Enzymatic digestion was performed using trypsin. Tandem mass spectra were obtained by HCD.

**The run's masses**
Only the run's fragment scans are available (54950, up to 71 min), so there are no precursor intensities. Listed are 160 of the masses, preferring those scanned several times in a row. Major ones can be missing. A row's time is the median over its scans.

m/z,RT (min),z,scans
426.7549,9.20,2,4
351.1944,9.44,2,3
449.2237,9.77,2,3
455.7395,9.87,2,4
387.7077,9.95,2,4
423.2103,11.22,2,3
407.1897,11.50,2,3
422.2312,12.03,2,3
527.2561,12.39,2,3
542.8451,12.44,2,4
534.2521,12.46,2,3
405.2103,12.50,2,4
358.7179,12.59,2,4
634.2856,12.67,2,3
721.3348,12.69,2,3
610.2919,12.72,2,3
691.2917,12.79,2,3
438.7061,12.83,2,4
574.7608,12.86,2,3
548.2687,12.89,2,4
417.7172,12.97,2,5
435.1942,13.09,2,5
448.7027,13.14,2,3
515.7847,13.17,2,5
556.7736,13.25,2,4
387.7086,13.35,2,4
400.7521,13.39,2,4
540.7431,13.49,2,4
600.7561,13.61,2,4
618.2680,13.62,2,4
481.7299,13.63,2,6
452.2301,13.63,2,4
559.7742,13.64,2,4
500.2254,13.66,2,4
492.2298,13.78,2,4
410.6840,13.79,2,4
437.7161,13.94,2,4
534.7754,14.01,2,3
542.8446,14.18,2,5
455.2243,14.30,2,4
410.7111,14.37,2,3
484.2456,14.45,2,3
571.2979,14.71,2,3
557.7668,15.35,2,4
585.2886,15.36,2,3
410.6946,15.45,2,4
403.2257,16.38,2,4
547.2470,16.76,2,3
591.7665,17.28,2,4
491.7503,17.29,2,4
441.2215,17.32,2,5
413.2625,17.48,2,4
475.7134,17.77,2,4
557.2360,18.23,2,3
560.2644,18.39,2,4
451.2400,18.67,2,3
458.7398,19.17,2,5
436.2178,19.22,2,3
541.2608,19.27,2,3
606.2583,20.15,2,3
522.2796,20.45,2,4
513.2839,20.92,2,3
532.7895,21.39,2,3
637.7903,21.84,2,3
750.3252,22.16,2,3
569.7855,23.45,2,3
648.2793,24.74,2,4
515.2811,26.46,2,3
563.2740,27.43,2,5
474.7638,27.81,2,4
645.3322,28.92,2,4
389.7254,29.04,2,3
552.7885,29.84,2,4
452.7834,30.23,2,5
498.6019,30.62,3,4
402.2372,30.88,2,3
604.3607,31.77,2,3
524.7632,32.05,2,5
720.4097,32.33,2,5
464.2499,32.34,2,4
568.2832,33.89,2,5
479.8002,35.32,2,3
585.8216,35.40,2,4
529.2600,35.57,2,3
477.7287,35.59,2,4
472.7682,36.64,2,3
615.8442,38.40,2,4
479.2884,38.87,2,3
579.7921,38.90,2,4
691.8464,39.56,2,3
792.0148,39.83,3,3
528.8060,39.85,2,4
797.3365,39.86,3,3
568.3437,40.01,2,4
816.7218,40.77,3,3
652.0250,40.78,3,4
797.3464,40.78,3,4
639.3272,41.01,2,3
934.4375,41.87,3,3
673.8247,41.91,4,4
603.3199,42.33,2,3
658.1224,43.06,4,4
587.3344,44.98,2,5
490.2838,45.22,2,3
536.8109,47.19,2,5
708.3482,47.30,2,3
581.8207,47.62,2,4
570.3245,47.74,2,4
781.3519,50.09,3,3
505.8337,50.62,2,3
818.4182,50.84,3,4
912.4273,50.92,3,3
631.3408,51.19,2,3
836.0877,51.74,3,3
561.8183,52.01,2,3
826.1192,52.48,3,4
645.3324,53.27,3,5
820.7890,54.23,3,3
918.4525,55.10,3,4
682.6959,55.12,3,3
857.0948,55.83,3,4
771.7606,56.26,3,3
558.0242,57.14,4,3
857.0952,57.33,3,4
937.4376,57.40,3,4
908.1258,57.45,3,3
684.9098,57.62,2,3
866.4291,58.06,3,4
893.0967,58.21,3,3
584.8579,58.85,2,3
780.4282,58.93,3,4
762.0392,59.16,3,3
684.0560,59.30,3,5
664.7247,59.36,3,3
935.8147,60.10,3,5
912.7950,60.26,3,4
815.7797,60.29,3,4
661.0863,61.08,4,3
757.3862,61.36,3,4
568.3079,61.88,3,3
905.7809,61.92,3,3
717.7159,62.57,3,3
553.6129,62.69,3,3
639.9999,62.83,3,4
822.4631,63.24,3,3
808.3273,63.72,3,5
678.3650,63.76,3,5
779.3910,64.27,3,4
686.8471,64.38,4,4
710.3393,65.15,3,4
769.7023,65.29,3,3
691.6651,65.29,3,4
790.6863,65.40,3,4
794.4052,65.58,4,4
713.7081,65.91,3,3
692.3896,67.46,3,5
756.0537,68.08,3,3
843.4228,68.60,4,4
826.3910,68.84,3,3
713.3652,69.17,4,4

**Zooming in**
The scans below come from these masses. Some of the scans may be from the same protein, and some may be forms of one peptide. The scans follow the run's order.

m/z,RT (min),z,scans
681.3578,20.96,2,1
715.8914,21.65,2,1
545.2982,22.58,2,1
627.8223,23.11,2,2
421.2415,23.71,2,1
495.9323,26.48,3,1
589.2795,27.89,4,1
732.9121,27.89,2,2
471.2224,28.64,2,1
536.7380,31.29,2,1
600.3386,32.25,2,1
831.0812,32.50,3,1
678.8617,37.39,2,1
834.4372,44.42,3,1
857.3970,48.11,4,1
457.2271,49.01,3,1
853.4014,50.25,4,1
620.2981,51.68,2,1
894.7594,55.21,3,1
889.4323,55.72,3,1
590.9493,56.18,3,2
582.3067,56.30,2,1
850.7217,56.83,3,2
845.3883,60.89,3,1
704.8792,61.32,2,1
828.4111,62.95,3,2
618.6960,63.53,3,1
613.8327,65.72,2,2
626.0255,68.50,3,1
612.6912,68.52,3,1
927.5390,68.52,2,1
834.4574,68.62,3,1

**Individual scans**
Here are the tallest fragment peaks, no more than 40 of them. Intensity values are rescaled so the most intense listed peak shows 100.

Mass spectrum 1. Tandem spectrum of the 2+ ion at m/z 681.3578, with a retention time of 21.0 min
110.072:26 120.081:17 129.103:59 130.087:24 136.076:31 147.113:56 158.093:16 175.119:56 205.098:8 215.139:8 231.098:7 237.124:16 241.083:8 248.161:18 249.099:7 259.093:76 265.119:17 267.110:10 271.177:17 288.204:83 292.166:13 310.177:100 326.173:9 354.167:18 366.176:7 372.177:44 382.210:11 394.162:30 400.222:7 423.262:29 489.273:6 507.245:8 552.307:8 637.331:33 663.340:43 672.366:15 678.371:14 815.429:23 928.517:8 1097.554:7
Ions assigned: y1-H2O (129.103), y1 (147.113), Imm-H (110.072), y1-NH3 (130.087), y7 (815.429), y2 (248.161), Imm-F (120.081), y6 (678.371), b2 (205.098), y8 (928.517)
Possible identities:
* FGTQIHTETVTK [99%]

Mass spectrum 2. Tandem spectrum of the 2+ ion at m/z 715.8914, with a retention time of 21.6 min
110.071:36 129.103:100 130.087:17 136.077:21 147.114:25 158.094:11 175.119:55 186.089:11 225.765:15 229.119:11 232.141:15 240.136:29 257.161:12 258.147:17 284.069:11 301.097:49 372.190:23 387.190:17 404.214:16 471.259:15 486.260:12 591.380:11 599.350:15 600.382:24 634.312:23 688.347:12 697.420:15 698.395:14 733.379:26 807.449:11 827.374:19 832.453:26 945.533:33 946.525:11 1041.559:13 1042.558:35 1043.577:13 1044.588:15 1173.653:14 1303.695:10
Ions assigned: y1-H2O (129.103), y8 (945.533), b2-H2O (240.136), y6 (733.379), y7 (832.453), y1 (147.114), y5 (634.312), b3 (387.190), b2 (258.147), y1-NH3 (130.087), y3 (404.214), b5 (599.350), y9 (1044.588), b6 (698.395), y10 (1173.653), b4 (486.260)
Possible identities:
* KEEVIVVTEQEK [99%]

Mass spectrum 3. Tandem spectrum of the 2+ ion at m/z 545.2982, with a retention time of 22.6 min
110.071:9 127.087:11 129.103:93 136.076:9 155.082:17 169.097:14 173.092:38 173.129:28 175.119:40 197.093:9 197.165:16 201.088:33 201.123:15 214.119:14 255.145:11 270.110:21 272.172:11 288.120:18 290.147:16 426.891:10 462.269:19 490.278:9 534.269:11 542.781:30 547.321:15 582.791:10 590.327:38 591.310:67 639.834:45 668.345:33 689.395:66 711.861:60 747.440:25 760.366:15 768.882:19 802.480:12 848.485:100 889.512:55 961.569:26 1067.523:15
Ions assigned: y6 (689.395), y8 (889.512), y1 (175.119), a2 (173.092), y5 (590.327), b2 (201.088), b3-H2O (270.110), y4 (462.269), b3 (288.120), y7 (802.480)
Possible identities:
* AESIVQSTVR [99%]

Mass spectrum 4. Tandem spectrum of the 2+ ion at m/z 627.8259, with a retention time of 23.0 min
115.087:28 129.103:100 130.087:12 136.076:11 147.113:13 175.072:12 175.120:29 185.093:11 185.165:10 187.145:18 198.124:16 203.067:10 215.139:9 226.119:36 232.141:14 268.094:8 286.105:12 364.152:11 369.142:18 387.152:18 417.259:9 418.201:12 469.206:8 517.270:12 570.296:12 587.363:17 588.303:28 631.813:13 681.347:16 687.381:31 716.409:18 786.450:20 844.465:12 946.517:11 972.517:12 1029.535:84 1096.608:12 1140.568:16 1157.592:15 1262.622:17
Ions assigned: y11 (1029.535), b2 (226.119), y7 (687.381), y1 (175.120), y8 (786.450), y12-NH3 (1140.568), a2 (198.124), y12 (1157.592), y2 (232.141), y5 (517.270), y4 (418.201), y10 (972.517), y6-H2O (570.296), b5 (469.206)
Possible identities:
* PQGGEVVAVGEGR [99%]

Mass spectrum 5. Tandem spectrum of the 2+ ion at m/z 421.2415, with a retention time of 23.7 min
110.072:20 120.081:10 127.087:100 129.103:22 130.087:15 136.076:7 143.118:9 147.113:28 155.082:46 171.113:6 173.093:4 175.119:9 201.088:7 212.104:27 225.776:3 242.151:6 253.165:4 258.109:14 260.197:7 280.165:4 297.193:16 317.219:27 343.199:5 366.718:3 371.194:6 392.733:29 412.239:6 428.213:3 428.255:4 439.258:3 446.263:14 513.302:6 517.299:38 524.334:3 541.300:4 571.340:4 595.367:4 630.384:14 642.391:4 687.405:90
Ions assigned: a2 (127.087), y7 (687.405), b2 (155.082), y5 (517.299), y8^2 (392.733), y1 (147.113), y3 (317.219), b3 (212.104), y1-H2O (129.103), y1-NH3 (130.087), y6 (630.384), internal-AEG (258.109), y4 (446.263), internal-GL-CO (143.118), internal-AE (201.088), y2 (260.197), precursor-H2O^2 (412.239), internal-GLAE (371.194), internal-GLA (242.151), internal-GL (171.113), y4-H2O (428.255), internal-AE-CO (173.093)
Possible identities:
* GPGLAEGLK [99%]

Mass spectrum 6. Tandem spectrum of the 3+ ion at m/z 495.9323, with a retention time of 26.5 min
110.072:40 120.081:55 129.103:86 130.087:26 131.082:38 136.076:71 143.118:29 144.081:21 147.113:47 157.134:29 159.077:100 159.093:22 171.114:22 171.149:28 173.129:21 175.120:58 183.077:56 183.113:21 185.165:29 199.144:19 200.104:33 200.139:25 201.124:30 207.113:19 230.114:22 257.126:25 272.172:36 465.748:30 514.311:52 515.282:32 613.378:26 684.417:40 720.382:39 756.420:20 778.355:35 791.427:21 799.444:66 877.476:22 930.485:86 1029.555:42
Ions assigned: b2 (159.077), y8 (930.485), y7 (799.444), y1 (175.120), y4 (514.311), y9 (1029.555), y6 (684.417), a2 (131.082), y2 (272.172), internal-AQ (200.104), y9^2 (515.282), y8^2 (465.748), internal-AV-CO (143.118), internal-VV-CO (171.149), y5 (613.378), internal-GAQ (257.126), b3 (230.114), internal-AV (171.114), internal-VV (199.144)
Possible identities:
* TGAQVVMDAVNKPR [99%]

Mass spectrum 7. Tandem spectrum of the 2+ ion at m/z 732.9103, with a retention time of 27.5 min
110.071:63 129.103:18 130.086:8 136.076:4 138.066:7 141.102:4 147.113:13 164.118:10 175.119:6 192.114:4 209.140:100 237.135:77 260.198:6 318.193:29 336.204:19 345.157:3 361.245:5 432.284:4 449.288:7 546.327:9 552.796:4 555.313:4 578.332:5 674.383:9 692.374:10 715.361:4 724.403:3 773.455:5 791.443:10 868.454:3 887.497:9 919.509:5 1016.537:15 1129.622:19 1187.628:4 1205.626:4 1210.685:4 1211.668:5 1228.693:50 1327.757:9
Ions assigned: a2 (209.140), b2 (237.135), Imm-H (110.071), y11 (1228.693), b3-H2O (318.193), y10 (1129.622), b3 (336.204), y1-H2O (129.103), y9 (1016.537), y1 (147.113), b7 (791.443), b6 (692.374), y6 (674.383), y12 (1327.757), y5 (546.327), y8 (887.497), y1-NH3 (130.086), b4 (449.288), y2 (260.198), b8 (919.509), y11-NH3 (1211.668), y3 (361.245), b5 (578.332), y7 (773.455), y4 (432.284), b11-H2O (1187.628), b10^2 (552.796), y11-H2O (1210.685), b11 (1205.626), precursor-NH3^2 (724.403)
Possible identities:
* HVVLENVQNATLK [50%]
* HVVLENVQNATIK [50%]
Leucine and isoleucine cannot be told apart here.

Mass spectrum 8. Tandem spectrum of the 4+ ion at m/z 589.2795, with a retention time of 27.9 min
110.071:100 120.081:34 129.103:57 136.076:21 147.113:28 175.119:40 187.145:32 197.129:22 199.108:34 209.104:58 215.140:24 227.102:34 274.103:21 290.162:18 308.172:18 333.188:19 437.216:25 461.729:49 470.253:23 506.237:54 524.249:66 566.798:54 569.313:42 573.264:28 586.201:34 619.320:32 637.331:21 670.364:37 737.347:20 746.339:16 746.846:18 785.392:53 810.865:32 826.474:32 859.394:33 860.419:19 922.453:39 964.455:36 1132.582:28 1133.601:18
Ions assigned: Imm-H (110.071), b5 (524.249), b2 (209.104), y10^2 (566.798), b5-H2O (506.237), y7 (785.392), y8^2 (461.729), y5 (569.313), y1 (175.119), y8 (922.453), y6 (670.364), internal-PEEDD (586.201), internal-PE (227.102), internal-PE-CO (199.108), y15^2 (859.394), b6-H2O (619.320), y14^2 (810.865), y10 (1132.582), y15^3 (573.264), b4 (437.216), y4 (470.253), b6 (637.331), y13-H2O^2 (737.347), y3 (333.188), b3 (308.172), b3-H2O (290.162), y13^2 13C (746.846), y13^2 (746.339)
Possible identities:
* HAVESIPEEDDPLHDTVHASR [99%]

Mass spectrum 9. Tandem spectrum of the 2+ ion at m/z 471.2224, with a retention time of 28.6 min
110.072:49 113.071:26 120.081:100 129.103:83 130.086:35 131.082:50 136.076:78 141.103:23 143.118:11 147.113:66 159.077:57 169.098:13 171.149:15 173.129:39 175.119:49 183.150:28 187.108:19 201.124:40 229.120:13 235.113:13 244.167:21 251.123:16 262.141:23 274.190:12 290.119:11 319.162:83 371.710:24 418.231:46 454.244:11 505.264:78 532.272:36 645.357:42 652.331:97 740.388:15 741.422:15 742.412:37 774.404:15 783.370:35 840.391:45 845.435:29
Ions assigned: Imm-F (120.081), y6 (652.331), y3 (319.162), y1-H2O (129.103), y5 (505.264), y1 (147.113), b2 (159.077), a2 (131.082), y4 (418.231), y8 (840.391), y1-NH3 (130.086), y7 (783.370), y2 (262.141), internal-SV (187.108), internal-SV-H2O (169.098), b3 (290.119)
Possible identities:
* TGMFSVGDK [99%]

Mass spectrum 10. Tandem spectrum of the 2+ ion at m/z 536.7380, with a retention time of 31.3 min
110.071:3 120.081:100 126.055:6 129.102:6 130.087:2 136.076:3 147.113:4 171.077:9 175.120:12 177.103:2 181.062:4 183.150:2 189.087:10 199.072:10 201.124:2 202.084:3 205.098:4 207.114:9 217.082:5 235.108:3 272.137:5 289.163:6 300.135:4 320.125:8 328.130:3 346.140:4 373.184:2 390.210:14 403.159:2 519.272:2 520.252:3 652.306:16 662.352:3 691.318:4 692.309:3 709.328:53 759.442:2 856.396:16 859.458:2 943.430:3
Ions assigned: Imm-F (120.081), y6 (709.328), y5 (652.306), y7 (856.396), y3 (390.210), y1 (175.120), b2-H2O (199.072), a2 (189.087), internal-SF-CO (207.114), internal-FGD (320.125), y2 (289.163), b2 (217.082), y2-NH3 (272.137), b3-H2O (346.140), y6-H2O (691.318), internal-FG (205.098), y8 (943.430), internal-SF (235.108), y4-NH3 (520.252), b4-H2O (403.159), internal-FG-CO (177.103), y4-H2O (519.272), y3-NH3 (373.184)
Possible identities:
* ESFGDFTNR [99%]

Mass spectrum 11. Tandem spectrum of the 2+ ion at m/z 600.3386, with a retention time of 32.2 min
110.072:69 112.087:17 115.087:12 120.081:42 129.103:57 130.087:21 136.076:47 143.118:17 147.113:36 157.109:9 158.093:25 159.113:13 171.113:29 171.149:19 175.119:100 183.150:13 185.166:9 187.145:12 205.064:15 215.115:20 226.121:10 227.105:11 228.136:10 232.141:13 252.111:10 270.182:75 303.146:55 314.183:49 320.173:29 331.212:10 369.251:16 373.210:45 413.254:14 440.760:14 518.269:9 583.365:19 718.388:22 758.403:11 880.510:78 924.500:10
Ions assigned: y1 (175.119), y8 (880.510), b2-NH3 (303.146), b5^2 (314.183), Imm-Y (136.076), internal-IG (171.113), b2 (320.173), y1-NH3 (158.093), y2-NH3 (215.115), internal-IG-CO (143.118), Imm-R-NH3 (112.087), y8^2 (440.760), y2 (232.141), b6 (758.403), y1-H2O (157.109)
Possible identities:
* YRPPIMPIGR [85%]

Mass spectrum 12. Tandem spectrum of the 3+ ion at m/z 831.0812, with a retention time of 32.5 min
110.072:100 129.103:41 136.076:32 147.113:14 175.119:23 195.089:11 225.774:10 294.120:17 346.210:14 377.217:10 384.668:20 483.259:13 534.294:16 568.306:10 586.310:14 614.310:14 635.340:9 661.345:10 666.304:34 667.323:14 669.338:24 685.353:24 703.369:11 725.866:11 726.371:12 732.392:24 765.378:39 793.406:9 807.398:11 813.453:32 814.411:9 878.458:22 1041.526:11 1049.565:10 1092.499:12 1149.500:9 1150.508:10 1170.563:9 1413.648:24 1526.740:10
Ions assigned: Imm-H (110.072), b2^2 (129.103), y7 (765.378), y6 (666.304), Imm-Y (136.076), y13 (1413.648), y1 (175.119), y8 (878.458), b8^2 (483.259), b13^2 13C (726.371), b14^2 (807.398), y9 (1041.526), b13^2 (725.866), b12^2 (661.345), y14 (1526.740), b10^2 (568.306), y3 (377.217), y10 (1170.563)
Possible identities:
* KKEEALEHLGADEYLVSSDTTR [99%]

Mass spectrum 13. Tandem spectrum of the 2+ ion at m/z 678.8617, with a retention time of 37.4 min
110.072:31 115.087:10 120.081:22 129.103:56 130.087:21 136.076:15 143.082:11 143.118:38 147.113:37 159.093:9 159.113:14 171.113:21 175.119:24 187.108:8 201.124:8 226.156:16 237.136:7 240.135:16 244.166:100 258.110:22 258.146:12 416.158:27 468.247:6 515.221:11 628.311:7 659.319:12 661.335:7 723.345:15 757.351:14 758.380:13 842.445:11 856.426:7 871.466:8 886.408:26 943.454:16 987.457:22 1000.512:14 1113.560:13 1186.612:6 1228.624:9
Ions assigned: y2 (244.166), y1-H2O (129.103), a2 (143.118), y1 (147.113), Imm-H (110.072), internal-HYD (416.158), b2 (171.113), y1-NH3 (130.087), b3-H2O (240.135), y2-H2O (226.156), Imm-Y (136.076), internal-SV-CO (159.113), y8 (1000.512), y6 (758.380), b10 (1113.560), b3 (258.146), y5 (659.319), internal-LS (201.124), y7 (871.466), internal-SV (187.108), internal-VH (237.136), b5-H2O (468.247), y10 (1186.612)
Possible identities:
* GLSVEIVHYDPK [99%]

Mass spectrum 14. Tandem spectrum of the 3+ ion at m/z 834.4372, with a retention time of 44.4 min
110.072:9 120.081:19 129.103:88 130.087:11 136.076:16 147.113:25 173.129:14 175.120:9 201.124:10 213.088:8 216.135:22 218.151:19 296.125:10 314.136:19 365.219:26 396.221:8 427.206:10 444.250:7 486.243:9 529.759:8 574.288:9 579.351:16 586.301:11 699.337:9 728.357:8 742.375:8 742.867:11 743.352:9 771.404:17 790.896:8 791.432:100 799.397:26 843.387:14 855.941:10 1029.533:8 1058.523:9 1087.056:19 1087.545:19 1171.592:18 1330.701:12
Ions assigned: y7 (791.432), y1-H2O (129.103), b14^2 (799.397), y3 (365.219), y1 (147.113), internal-SK (216.135), internal-DPT (314.136), y19^2 (1087.056), Imm-F (120.081), y2 (218.151), b10 (1171.592), y5 (579.351), a2 (173.129), y12 (1330.701), b10^2 (586.301), y1-NH3 (130.087), b2 (201.124), internal-DPT-H2O (296.125), b15^2 (855.941), internal-PDTIF (574.288), b13^2 (742.375), y7^2 (396.221), y18^2 (1029.533), internal-DP (213.088), b4 (444.250)
Possible identities:
* ISKDEIVRDDPTNNIPDTIFAK [99%]

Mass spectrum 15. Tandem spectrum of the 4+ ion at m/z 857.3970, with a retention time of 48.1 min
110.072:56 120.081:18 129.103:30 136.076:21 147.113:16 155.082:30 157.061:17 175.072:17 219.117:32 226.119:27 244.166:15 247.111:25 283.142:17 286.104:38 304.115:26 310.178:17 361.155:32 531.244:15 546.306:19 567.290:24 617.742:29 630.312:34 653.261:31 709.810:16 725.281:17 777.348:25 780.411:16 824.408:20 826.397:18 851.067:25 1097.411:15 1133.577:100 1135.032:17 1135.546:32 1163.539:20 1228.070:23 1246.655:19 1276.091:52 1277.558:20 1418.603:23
Ions assigned: y9 (1133.577), Imm-H (110.072), y23^2 (1276.091), b3-H2O (286.104), b6 (630.312), internal-NVM[Oxidation] (361.155), internal-VM[Oxidation]-CO (219.117), internal-PG (155.082), y1-H2O (129.103), internal-PQ (226.119), b3 (304.115), y23^3 (851.067), b7 (777.348), internal-VM[Oxidation] (247.111), y9^2 (567.290), Imm-Y (136.076), y20^2 (1163.539), y10 (1246.655), y4 (546.306), b2 (175.072), y19^2 (1135.032), b2-H2O (157.061), y2 (310.178), internal-PGAG (283.142), y1 (147.113), y6 (780.411), b5 (531.244)
Possible identities:
* SSEINVM[Oxidation]VPGAGPDDDWGEHALPQQYAHVYK [90%]

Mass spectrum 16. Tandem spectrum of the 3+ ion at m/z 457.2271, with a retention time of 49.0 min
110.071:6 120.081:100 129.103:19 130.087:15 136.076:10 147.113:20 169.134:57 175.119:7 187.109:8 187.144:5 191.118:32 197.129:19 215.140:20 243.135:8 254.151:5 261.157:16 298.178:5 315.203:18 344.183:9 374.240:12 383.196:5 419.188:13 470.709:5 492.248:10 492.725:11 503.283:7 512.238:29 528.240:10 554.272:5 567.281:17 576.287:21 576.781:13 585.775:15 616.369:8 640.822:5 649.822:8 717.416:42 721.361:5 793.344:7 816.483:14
Ions assigned: Imm-F (120.081), a2 (191.118), y11^2 (576.287), y1 (147.113), y1-H2O (129.103), y3 (315.203), y11-H2O^2 (567.281), y1-NH3 (130.087), y12^2 (649.822), y12-H2O^2 (640.822), y3-NH3 (298.178)
Possible identities:
* AFGAELVLTDPAK with a potassium ion in place of a proton (+37.956 Da); the site is not settled [40%]

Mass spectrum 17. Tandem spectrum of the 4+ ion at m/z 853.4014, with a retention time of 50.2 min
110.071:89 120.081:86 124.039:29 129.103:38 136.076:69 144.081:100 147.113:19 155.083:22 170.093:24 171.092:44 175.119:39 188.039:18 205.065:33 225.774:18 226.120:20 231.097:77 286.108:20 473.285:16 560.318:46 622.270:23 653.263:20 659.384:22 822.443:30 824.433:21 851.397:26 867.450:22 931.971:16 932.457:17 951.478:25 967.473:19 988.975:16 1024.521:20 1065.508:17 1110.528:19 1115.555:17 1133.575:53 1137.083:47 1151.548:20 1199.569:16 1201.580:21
Ions assigned: Imm-H (110.071), Imm-Y (136.076), y9 (1133.575), y1-H2O (129.103), b3-H2O (286.108), y1 (147.113)
Possible identities:
* SSEINVMVPGAGPDDDWGEHALPQQYAHVYK [60%]

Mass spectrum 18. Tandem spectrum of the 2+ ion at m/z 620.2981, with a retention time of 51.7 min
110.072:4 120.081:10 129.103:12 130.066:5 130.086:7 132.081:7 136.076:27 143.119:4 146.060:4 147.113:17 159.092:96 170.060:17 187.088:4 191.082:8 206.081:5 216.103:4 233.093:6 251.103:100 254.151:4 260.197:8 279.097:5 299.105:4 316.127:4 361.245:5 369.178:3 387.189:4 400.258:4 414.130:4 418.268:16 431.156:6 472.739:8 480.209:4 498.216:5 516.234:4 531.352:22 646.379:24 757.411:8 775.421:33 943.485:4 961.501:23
Ions assigned: a2 (251.103), Imm-W (159.092), y7 (775.421), Imm-Y (136.076), y6 (646.379), y8 (961.501), y5 (531.352), y1 (147.113), y4 (418.268), y1-H2O (129.103), y7-H2O (757.411), y2 (260.197), y8-NH3^2 (472.739), y1-NH3 (130.086), internal-WED (431.156), y3 (361.245), b2 (279.097), y8-H2O (943.485), y4-H2O (400.258), internal-DIGT (387.189)
Possible identities:
* DYWEDIGTIK [99%]
From: Glucose-1-phosphate adenylyltransferase (LOC123123446, A0A3B6N0E9)

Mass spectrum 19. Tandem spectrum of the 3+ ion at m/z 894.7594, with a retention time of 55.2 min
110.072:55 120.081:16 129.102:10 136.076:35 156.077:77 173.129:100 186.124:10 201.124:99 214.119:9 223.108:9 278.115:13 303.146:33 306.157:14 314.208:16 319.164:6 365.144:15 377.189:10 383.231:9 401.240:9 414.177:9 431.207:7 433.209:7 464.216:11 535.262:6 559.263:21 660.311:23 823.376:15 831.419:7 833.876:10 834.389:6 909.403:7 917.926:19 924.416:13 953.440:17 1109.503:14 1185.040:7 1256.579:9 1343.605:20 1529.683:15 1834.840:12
Ions assigned: a2 (173.129), b2 (201.124), y1 (156.077), Imm-H (110.072), Imm-Y (136.076), y2 (303.146), y6 (660.311), y5 (559.263), y12 (1343.605), y16^2 (917.926), y17^2 (953.440), b3 (314.208), Imm-F (120.081), y7 (823.376), y13 (1529.683), internal-SYN (365.144), internal-PAH (306.157), y10 (1109.503), internal-YN (278.115), y8 (924.416), y16 (1834.840), internal-SYNV (464.216), y14^2 (833.876), internal-NV-CO (186.124), b4-H2O (383.231), y11 (1256.579), b4 (401.240), y3-NH3 (414.177), internal-NV (214.119), y3 (431.207), y16-NH3^2 (909.403), b8-NH3 (831.419), y21^2 (1185.040)
Possible identities:
* SLISYNVAPAHWSFGQTYTGAQFH [99%]

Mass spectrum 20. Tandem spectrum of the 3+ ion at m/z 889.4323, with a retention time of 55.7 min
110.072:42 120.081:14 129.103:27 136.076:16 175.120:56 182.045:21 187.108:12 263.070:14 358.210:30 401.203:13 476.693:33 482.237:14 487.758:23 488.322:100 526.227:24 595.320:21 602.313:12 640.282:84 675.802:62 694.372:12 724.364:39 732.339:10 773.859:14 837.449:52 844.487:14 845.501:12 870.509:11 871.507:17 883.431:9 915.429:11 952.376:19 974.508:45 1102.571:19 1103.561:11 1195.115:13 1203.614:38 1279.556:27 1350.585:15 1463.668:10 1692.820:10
Ions assigned: b11^2 (640.282), b12^2 (675.802), y1 (175.120), y7 (837.449), y8 (974.508), Imm-H (110.072), y6 (724.364), y10 (1203.614), b8^2 (476.693), b11 (1279.556), b9^2 (526.227), y8^2 (487.758), y5 (595.320), b8 (952.376), y9 (1102.571), Imm-Y (136.076), b12 (1350.585), y4 (482.237), b14-H2O^2 (773.859), internal-DAIT (401.203), y12^2 (694.372), y10^2 (602.313), b16^2 (915.429), b13 (1463.668), b13^2 (732.339), precursor-H2O^3 (883.431)
Possible identities:
* [Gln->pyro-Glu]-QESDRHTDVLDAITQHLEIGSYR [99%]

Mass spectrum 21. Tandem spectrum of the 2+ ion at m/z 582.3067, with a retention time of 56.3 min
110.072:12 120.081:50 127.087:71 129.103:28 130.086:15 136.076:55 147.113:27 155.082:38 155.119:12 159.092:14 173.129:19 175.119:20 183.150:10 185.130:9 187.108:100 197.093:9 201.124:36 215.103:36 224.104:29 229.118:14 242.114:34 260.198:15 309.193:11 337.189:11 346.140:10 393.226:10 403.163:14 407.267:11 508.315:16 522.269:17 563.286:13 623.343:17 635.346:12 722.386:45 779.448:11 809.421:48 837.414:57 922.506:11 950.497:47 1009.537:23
Ions assigned: a2 (127.087), Imm-F (120.081), y6 (809.421), b2 (155.082), internal-SI (201.124), b3 (242.114), b3-H2O (224.104), y1-H2O (129.103), y1 (147.113), y8 (1009.537), internal-SI-CO (173.129), y5 (623.343), y4 (508.315), y2 (260.198), y1-NH3 (130.086), Imm-W (159.092), internal-WDT (403.163), y3 (407.267), y7 (922.506), b4-H2O (337.189)
Possible identities:
* GPSIWDTFLK [65%]
* GPSIWDTFIK [35%]
Leucine and isoleucine cannot be told apart here.
Probable co-eluting peptide: DVLDSLEFAR/2 at m/z 582.80, with y1 (175.119), b2 (215.103), y3 (393.226), y4 (522.269), y6 (722.386), y7 (837.414), y8 (950.497)

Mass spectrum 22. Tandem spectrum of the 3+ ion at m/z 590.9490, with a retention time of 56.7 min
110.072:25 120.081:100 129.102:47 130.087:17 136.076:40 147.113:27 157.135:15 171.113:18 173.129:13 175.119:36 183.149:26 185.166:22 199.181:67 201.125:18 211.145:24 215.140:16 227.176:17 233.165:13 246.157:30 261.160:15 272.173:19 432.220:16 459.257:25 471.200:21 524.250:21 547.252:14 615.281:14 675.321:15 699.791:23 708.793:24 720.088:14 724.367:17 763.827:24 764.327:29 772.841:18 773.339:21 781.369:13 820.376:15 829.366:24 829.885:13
Ions assigned: Imm-F (120.081), Imm-Y (136.076), y1 (175.119), y2 (246.157), a2 (183.149), b2 (211.145), y4 (524.250), y6 (724.367), y15-H2O^2 (820.376), b6 (675.321)
Possible identities:
* LPAMFDVEGSSLYDAR [90%]

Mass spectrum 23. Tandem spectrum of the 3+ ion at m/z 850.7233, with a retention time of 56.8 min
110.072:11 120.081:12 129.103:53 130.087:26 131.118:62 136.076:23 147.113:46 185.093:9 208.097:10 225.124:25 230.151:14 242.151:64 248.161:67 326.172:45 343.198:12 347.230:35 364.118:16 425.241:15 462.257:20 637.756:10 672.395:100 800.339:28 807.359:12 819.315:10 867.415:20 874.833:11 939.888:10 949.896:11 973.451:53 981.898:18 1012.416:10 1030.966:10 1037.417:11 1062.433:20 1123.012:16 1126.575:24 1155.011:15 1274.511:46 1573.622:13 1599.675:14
Ions assigned: y6 (672.395), y2 (248.161), b2 (242.151), y1-H2O (129.103), y16^2 (973.451), y1 (147.113), b3-NH3 (326.172), y3 (347.230), y1-NH3 (130.087), b2-NH3 (225.124), y14^2 (867.415), y4 (462.257), internal-TM[Oxidation]D (364.118), y19-CH4SO^2 (1123.012), y19^2 (1155.011), internal-PLDV (425.241), y2-H2O (230.151), b3 (343.198), Imm-F (120.081), Imm-H (110.072), b15^2 (939.888), y17^2 (1030.966)
Possible identities:
* IQTM[Oxidation]DPDHEDRFDFDPLDVTK [99%]

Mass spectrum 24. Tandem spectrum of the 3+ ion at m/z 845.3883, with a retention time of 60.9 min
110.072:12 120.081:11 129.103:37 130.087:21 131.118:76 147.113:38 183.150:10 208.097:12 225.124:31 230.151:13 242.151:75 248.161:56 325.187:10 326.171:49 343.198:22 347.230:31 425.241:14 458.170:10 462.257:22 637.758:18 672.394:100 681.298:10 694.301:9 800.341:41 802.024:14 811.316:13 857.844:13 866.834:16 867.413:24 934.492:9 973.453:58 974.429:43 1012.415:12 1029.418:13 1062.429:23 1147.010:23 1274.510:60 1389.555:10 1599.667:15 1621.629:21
Compared with scan 23, this peptide measures about 16.01 Da lighter. Recurring here: that scan's b3, y1, y2, y3, y4, y6, y14^2 and y16^2. Moved by the same mass, divided by the ion's charge: that scan's y19^2 to 1147.010.
Ions assigned: y6 (672.394), b2 (242.151), y16^2 (973.453), y2 (248.161), b3-NH3 (326.171), y1 (147.113), y1-H2O (129.103), b2-NH3 (225.124), y3 (347.230), y14^2 (867.413), y19^2 (1147.010), y4 (462.257), b3 (343.198), y1-NH3 (130.087), internal-PLDV (425.241), y2-H2O (230.151), Imm-H (110.072), Imm-F (120.081), b3-H2O (325.187), y8 (934.492)
Possible identities:
* IQTMDPDHEDRFDFDPLDVTK [99%]

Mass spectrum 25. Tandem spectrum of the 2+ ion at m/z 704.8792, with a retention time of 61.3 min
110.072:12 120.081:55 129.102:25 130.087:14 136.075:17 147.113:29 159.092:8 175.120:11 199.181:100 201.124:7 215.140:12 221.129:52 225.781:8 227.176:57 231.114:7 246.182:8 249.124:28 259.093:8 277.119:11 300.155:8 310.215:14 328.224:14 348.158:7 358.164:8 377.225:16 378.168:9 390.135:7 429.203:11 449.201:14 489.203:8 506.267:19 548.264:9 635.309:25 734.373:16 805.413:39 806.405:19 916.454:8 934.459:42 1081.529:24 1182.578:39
Ions assigned: a2 (199.181), b2 (227.176), Imm-F (120.081), internal-TF-CO (221.129), y8 (934.459), y7 (805.413), y10 (1182.578), y1 (147.113), internal-TF (249.124), y1-H2O (129.102), y5 (635.309), y9 (1081.529), y4 (506.267), y6 (734.373), y3 (377.225), b3 (328.224), internal-TFEA (449.201), b3-H2O (310.215), y1-NH3 (130.087), internal-LT (215.140), internal-FE (277.119), internal-TFE (378.168), internal-VEE (358.164), internal-VEEM (489.203), y8-H2O (916.454), internal-EE (259.093), y2 (246.182), internal-EAV (300.155), internal-FEA (348.158), internal-TF-H2O (231.114), internal-EEM (390.135)
Possible identities:
* LLTFEAVEEMVK [90%]

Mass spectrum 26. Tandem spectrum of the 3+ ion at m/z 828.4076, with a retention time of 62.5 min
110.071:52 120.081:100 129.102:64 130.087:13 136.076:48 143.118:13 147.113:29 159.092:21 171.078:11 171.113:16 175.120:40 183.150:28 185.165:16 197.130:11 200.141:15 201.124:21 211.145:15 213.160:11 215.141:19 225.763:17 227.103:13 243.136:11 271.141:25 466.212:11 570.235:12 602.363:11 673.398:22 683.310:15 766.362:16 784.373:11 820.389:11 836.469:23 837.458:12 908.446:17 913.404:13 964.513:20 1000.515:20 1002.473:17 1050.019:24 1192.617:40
Ions assigned: Imm-F (120.081), Imm-H (110.071), Imm-Y (136.076), y11 (1192.617), y1 (175.120), y8 (836.469), y7 (673.398), y9 (964.513), internal-LT (215.141), b9 (1002.473), b7-H2O (766.362), b6 (683.310), b8-H2O (913.404), b5 (570.235), b8^2 (466.212), b7 (784.373), internal-LT-H2O (197.130), y6 (602.363)
Possible identities:
* [Gln->pyro-Glu]-QAHSYLTFATSTPMQYAAATALR [99%]

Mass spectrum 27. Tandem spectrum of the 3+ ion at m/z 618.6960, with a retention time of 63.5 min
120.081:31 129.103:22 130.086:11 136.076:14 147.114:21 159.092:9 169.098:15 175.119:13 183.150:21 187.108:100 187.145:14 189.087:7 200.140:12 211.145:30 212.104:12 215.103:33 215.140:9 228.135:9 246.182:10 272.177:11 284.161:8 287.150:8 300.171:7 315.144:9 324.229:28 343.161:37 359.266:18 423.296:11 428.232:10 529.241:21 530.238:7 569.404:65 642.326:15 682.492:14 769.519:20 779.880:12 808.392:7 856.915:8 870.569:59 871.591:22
Ions assigned: a2 (187.108), y5 (569.404), y8 (870.569), b3 (343.161), b2 (215.103), internal-LP (211.145), internal-LPI (324.229), y1-H2O (129.103), b4 (529.241), y1 (147.114), internal-LP-CO (183.150), y7 (769.519), y3 (359.266), b5 (642.326), y6 (682.492), internal-TI-CO (187.145), internal-VQ-CO (200.140), internal-WL-CO (272.177), internal-PILV (423.296), y1-NH3 (130.086), y2 (246.182), internal-QWL (428.232), Imm-W (159.092), internal-VQ (228.135), internal-TI (215.140), internal-QW (315.144), internal-QW-CO (287.150), internal-TS (189.087), internal-WL (300.171)
Possible identities:
* DVQWLQTITSLPILVK [99%]

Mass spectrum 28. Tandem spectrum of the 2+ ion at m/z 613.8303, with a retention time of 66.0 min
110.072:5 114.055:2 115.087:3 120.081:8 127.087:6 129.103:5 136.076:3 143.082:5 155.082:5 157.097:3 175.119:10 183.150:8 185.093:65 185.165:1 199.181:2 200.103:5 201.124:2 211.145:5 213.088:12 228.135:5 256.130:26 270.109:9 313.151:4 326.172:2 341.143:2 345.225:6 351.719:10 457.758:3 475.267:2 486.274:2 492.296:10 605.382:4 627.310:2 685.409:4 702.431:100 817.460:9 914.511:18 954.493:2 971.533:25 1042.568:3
Ions assigned: y6 (702.431), b2 (185.093), b3 (256.130), y9 (971.533), y8 (914.511), internal-PD (213.088), y4 (492.296), y1 (175.119), y6^2 (351.719), internal-GPD (270.109), y7 (817.460), Imm-F (120.081), internal-PL-CO (183.150), y3 (345.225), internal-GP-CO (127.087), internal-PL (211.145), internal-AAG (200.103), a3 (228.135), internal-GP (155.082), internal-AA (143.082), b4 (313.151), y5 (605.382), y6-NH3 (685.409), internal-AA-CO (115.087), y10 (1042.568), y8^2 (457.758), a2 (157.097), b1 (114.055), internal-AGPD (341.143), internal-DPL (326.172), y4-NH3 (475.267), y9^2 (486.274)
Possible identities:
* [Acetyl]-AAAGPDPLFGLR [99%]

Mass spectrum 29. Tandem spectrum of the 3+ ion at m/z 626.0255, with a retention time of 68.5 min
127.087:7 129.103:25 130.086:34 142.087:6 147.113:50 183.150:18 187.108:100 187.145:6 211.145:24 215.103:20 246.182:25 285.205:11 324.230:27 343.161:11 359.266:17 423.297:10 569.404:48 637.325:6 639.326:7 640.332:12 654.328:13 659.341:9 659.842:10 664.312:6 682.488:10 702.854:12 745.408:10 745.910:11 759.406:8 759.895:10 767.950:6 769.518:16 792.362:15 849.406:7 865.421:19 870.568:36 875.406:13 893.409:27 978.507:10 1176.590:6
Ions assigned: none
Possible identities: unassigned

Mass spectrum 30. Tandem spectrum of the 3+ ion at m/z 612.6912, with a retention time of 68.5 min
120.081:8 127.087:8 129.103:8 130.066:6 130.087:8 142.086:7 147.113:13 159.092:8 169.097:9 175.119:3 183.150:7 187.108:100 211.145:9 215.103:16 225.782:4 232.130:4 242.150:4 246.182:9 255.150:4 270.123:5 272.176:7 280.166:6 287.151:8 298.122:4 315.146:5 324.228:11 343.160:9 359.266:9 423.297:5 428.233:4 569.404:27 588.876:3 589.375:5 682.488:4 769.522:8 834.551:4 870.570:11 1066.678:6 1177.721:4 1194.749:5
Against scan 27, the neutral mass is about 18.01 Da lighter. Shared peaks include scan 27's b3, y1, y2, y3, y5, y6, y7 and y8.
Ions assigned: a2 (187.108), y5 (569.404), b2 (215.103), y1 (147.113), y8 (870.570), internal-LPI (324.228), b3 (343.160), internal-LP (211.145), y3 (359.266), y2 (246.182), y1-H2O (129.103), internal-QW-CO (287.151), y7 (769.522), y1-NH3 (130.087), Imm-W (159.092), internal-LP-CO (183.150), internal-QW (315.146), internal-PILV (423.297), y11 (1194.749), y11-H2O^2 13C (589.375), internal-LQ (242.150), y11-NH3 (1177.721), internal-QWL (428.233), y6 (682.488), y11-H2O^2 (588.876)
Possible identities:
* DVQWLQT[Dehydrated]ITSLPILVK [75%]
* DVQWLQTIT[Dehydrated]SLPILVK [10%]
The fragments leave the site open.

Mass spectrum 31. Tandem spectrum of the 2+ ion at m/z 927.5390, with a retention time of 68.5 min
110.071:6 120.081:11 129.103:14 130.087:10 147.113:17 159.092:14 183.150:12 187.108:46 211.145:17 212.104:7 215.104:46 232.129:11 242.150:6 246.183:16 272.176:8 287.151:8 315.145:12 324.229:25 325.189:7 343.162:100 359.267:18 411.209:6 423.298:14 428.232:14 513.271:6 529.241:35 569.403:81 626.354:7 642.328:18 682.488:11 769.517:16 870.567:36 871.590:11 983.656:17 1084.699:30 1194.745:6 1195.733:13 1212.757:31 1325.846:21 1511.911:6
Same neutral mass as scan 27, in a different charge state, but 5 min later. Recurring here: scan 27's b5, y1, y2, y3, y5, y6, y7 and y8.
Ions assigned: b3 (343.162), y5 (569.403), b2 (215.104), a2 (187.108), y8 (870.567), b4 (529.241), y11 (1212.757), y10 (1084.699), internal-LPI (324.229), y12 (1325.846), y3 (359.267), b5 (642.328), y1 (147.113), y9 (983.656), internal-LP (211.145), y7 (769.517), y2 (246.183), Imm-W (159.092), y1-H2O (129.103), internal-PILV (423.298), internal-QWL (428.232), y11-NH3 (1195.733), internal-QW (315.145), internal-LP-CO (183.150), y6 (682.488), y1-NH3 (130.087), internal-QW-CO (287.151), y11-H2O (1194.745), internal-LQ (242.150), y13 (1511.911)
Possible identities:
* DVQWLQTITSLPILVK [99%]

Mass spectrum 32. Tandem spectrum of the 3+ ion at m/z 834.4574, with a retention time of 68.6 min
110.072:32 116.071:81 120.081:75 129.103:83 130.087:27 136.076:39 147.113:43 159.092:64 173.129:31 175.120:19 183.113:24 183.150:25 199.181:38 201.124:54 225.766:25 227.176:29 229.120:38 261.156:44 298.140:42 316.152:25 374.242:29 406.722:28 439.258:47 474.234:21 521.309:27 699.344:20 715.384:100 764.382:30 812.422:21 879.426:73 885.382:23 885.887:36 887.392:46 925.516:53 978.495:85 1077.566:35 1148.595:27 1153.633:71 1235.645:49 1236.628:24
Ions assigned: b7 (715.384), y8 (978.495), y1-H2O (129.103), Imm-F (120.081), y7 (879.426), b11 (1153.633), internal-IS (201.124), b9 (925.516), y11 (1235.645), internal-PLLD (439.258), y2 (261.156), y1 (147.113), internal-DIS-H2O (298.140), a2 (199.181), internal-LD (229.120), y9 (1077.566), internal-IS-CO (173.129), y6 (764.382), y3 (374.242), b2 (227.176), y10 (1148.595), y4 (521.309), y1-NH3 (130.087), internal-DIS (316.152), internal-IS-H2O (183.113), b8 (812.422)
Possible identities:
* ILLGM[Oxidation]GNPLLDISAVVDQDFLNK [90%]

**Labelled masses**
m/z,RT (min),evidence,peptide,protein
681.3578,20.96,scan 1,FGTQIHTETVTK,-
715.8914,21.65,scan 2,KEEVIVVTEQEK,-
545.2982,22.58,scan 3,AESIVQSTVR,-
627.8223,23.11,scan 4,PQGGEVVAVGEGR,-
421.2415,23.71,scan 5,GPGLAEGLK,-
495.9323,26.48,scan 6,TGAQVVMDAVNKPR,-
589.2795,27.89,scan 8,HAVESIPEEDDPLHDTVHASR,-
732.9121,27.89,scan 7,HVVLENVQNATLK (I or L uncertain),-
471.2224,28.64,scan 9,TGMFSVGDK,-
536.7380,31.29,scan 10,ESFGDFTNR,-
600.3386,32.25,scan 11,YRPPIMPIGR,-
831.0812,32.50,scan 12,KKEEALEHLGADEYLVSSDTTR,-
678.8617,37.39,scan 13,GLSVEIVHYDPK,-
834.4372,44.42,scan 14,ISKDEIVRDDPTNNIPDTIFAK,-
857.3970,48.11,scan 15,SSEINVM[Oxidation]VPGAGPDDDWGEHALPQQYAHVYK,-
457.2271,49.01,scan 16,AFGAELVLTDPAK with a potassium ion in place of a proton (+37.956 Da); the site is not settled (only a guess),-
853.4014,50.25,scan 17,SSEINVMVPGAGPDDDWGEHALPQQYAHVYK (uncertain),-
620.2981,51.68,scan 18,DYWEDIGTIK,Glucose-1-phosphate adenylyltransferase (A0A3B6N0E9)
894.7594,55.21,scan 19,SLISYNVAPAHWSFGQTYTGAQFH,-
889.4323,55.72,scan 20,[Gln->pyro-Glu]-QESDRHTDVLDAITQHLEIGSYR,-
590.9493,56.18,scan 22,LPAMFDVEGSSLYDAR,-
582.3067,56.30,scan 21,GPSIWDTFLK (I or L uncertain),-
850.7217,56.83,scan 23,IQTM[Oxidation]DPDHEDRFDFDPLDVTK,-
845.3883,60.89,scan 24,IQTMDPDHEDRFDFDPLDVTK,-
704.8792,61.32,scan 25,LLTFEAVEEMVK,-
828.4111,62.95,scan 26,[Gln->pyro-Glu]-QAHSYLTFATSTPMQYAAATALR,-
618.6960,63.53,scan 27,DVQWLQTITSLPILVK,-
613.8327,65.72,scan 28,[Acetyl]-AAAGPDPLFGLR,-
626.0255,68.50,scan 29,unknown,-
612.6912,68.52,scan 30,DVQWLQT[Dehydrated]ITSLPILVK (site uncertain),-
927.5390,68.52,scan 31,DVQWLQTITSLPILVK,-
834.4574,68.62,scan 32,ILLGM[Oxidation]GNPLLDISAVVDQDFLNK,-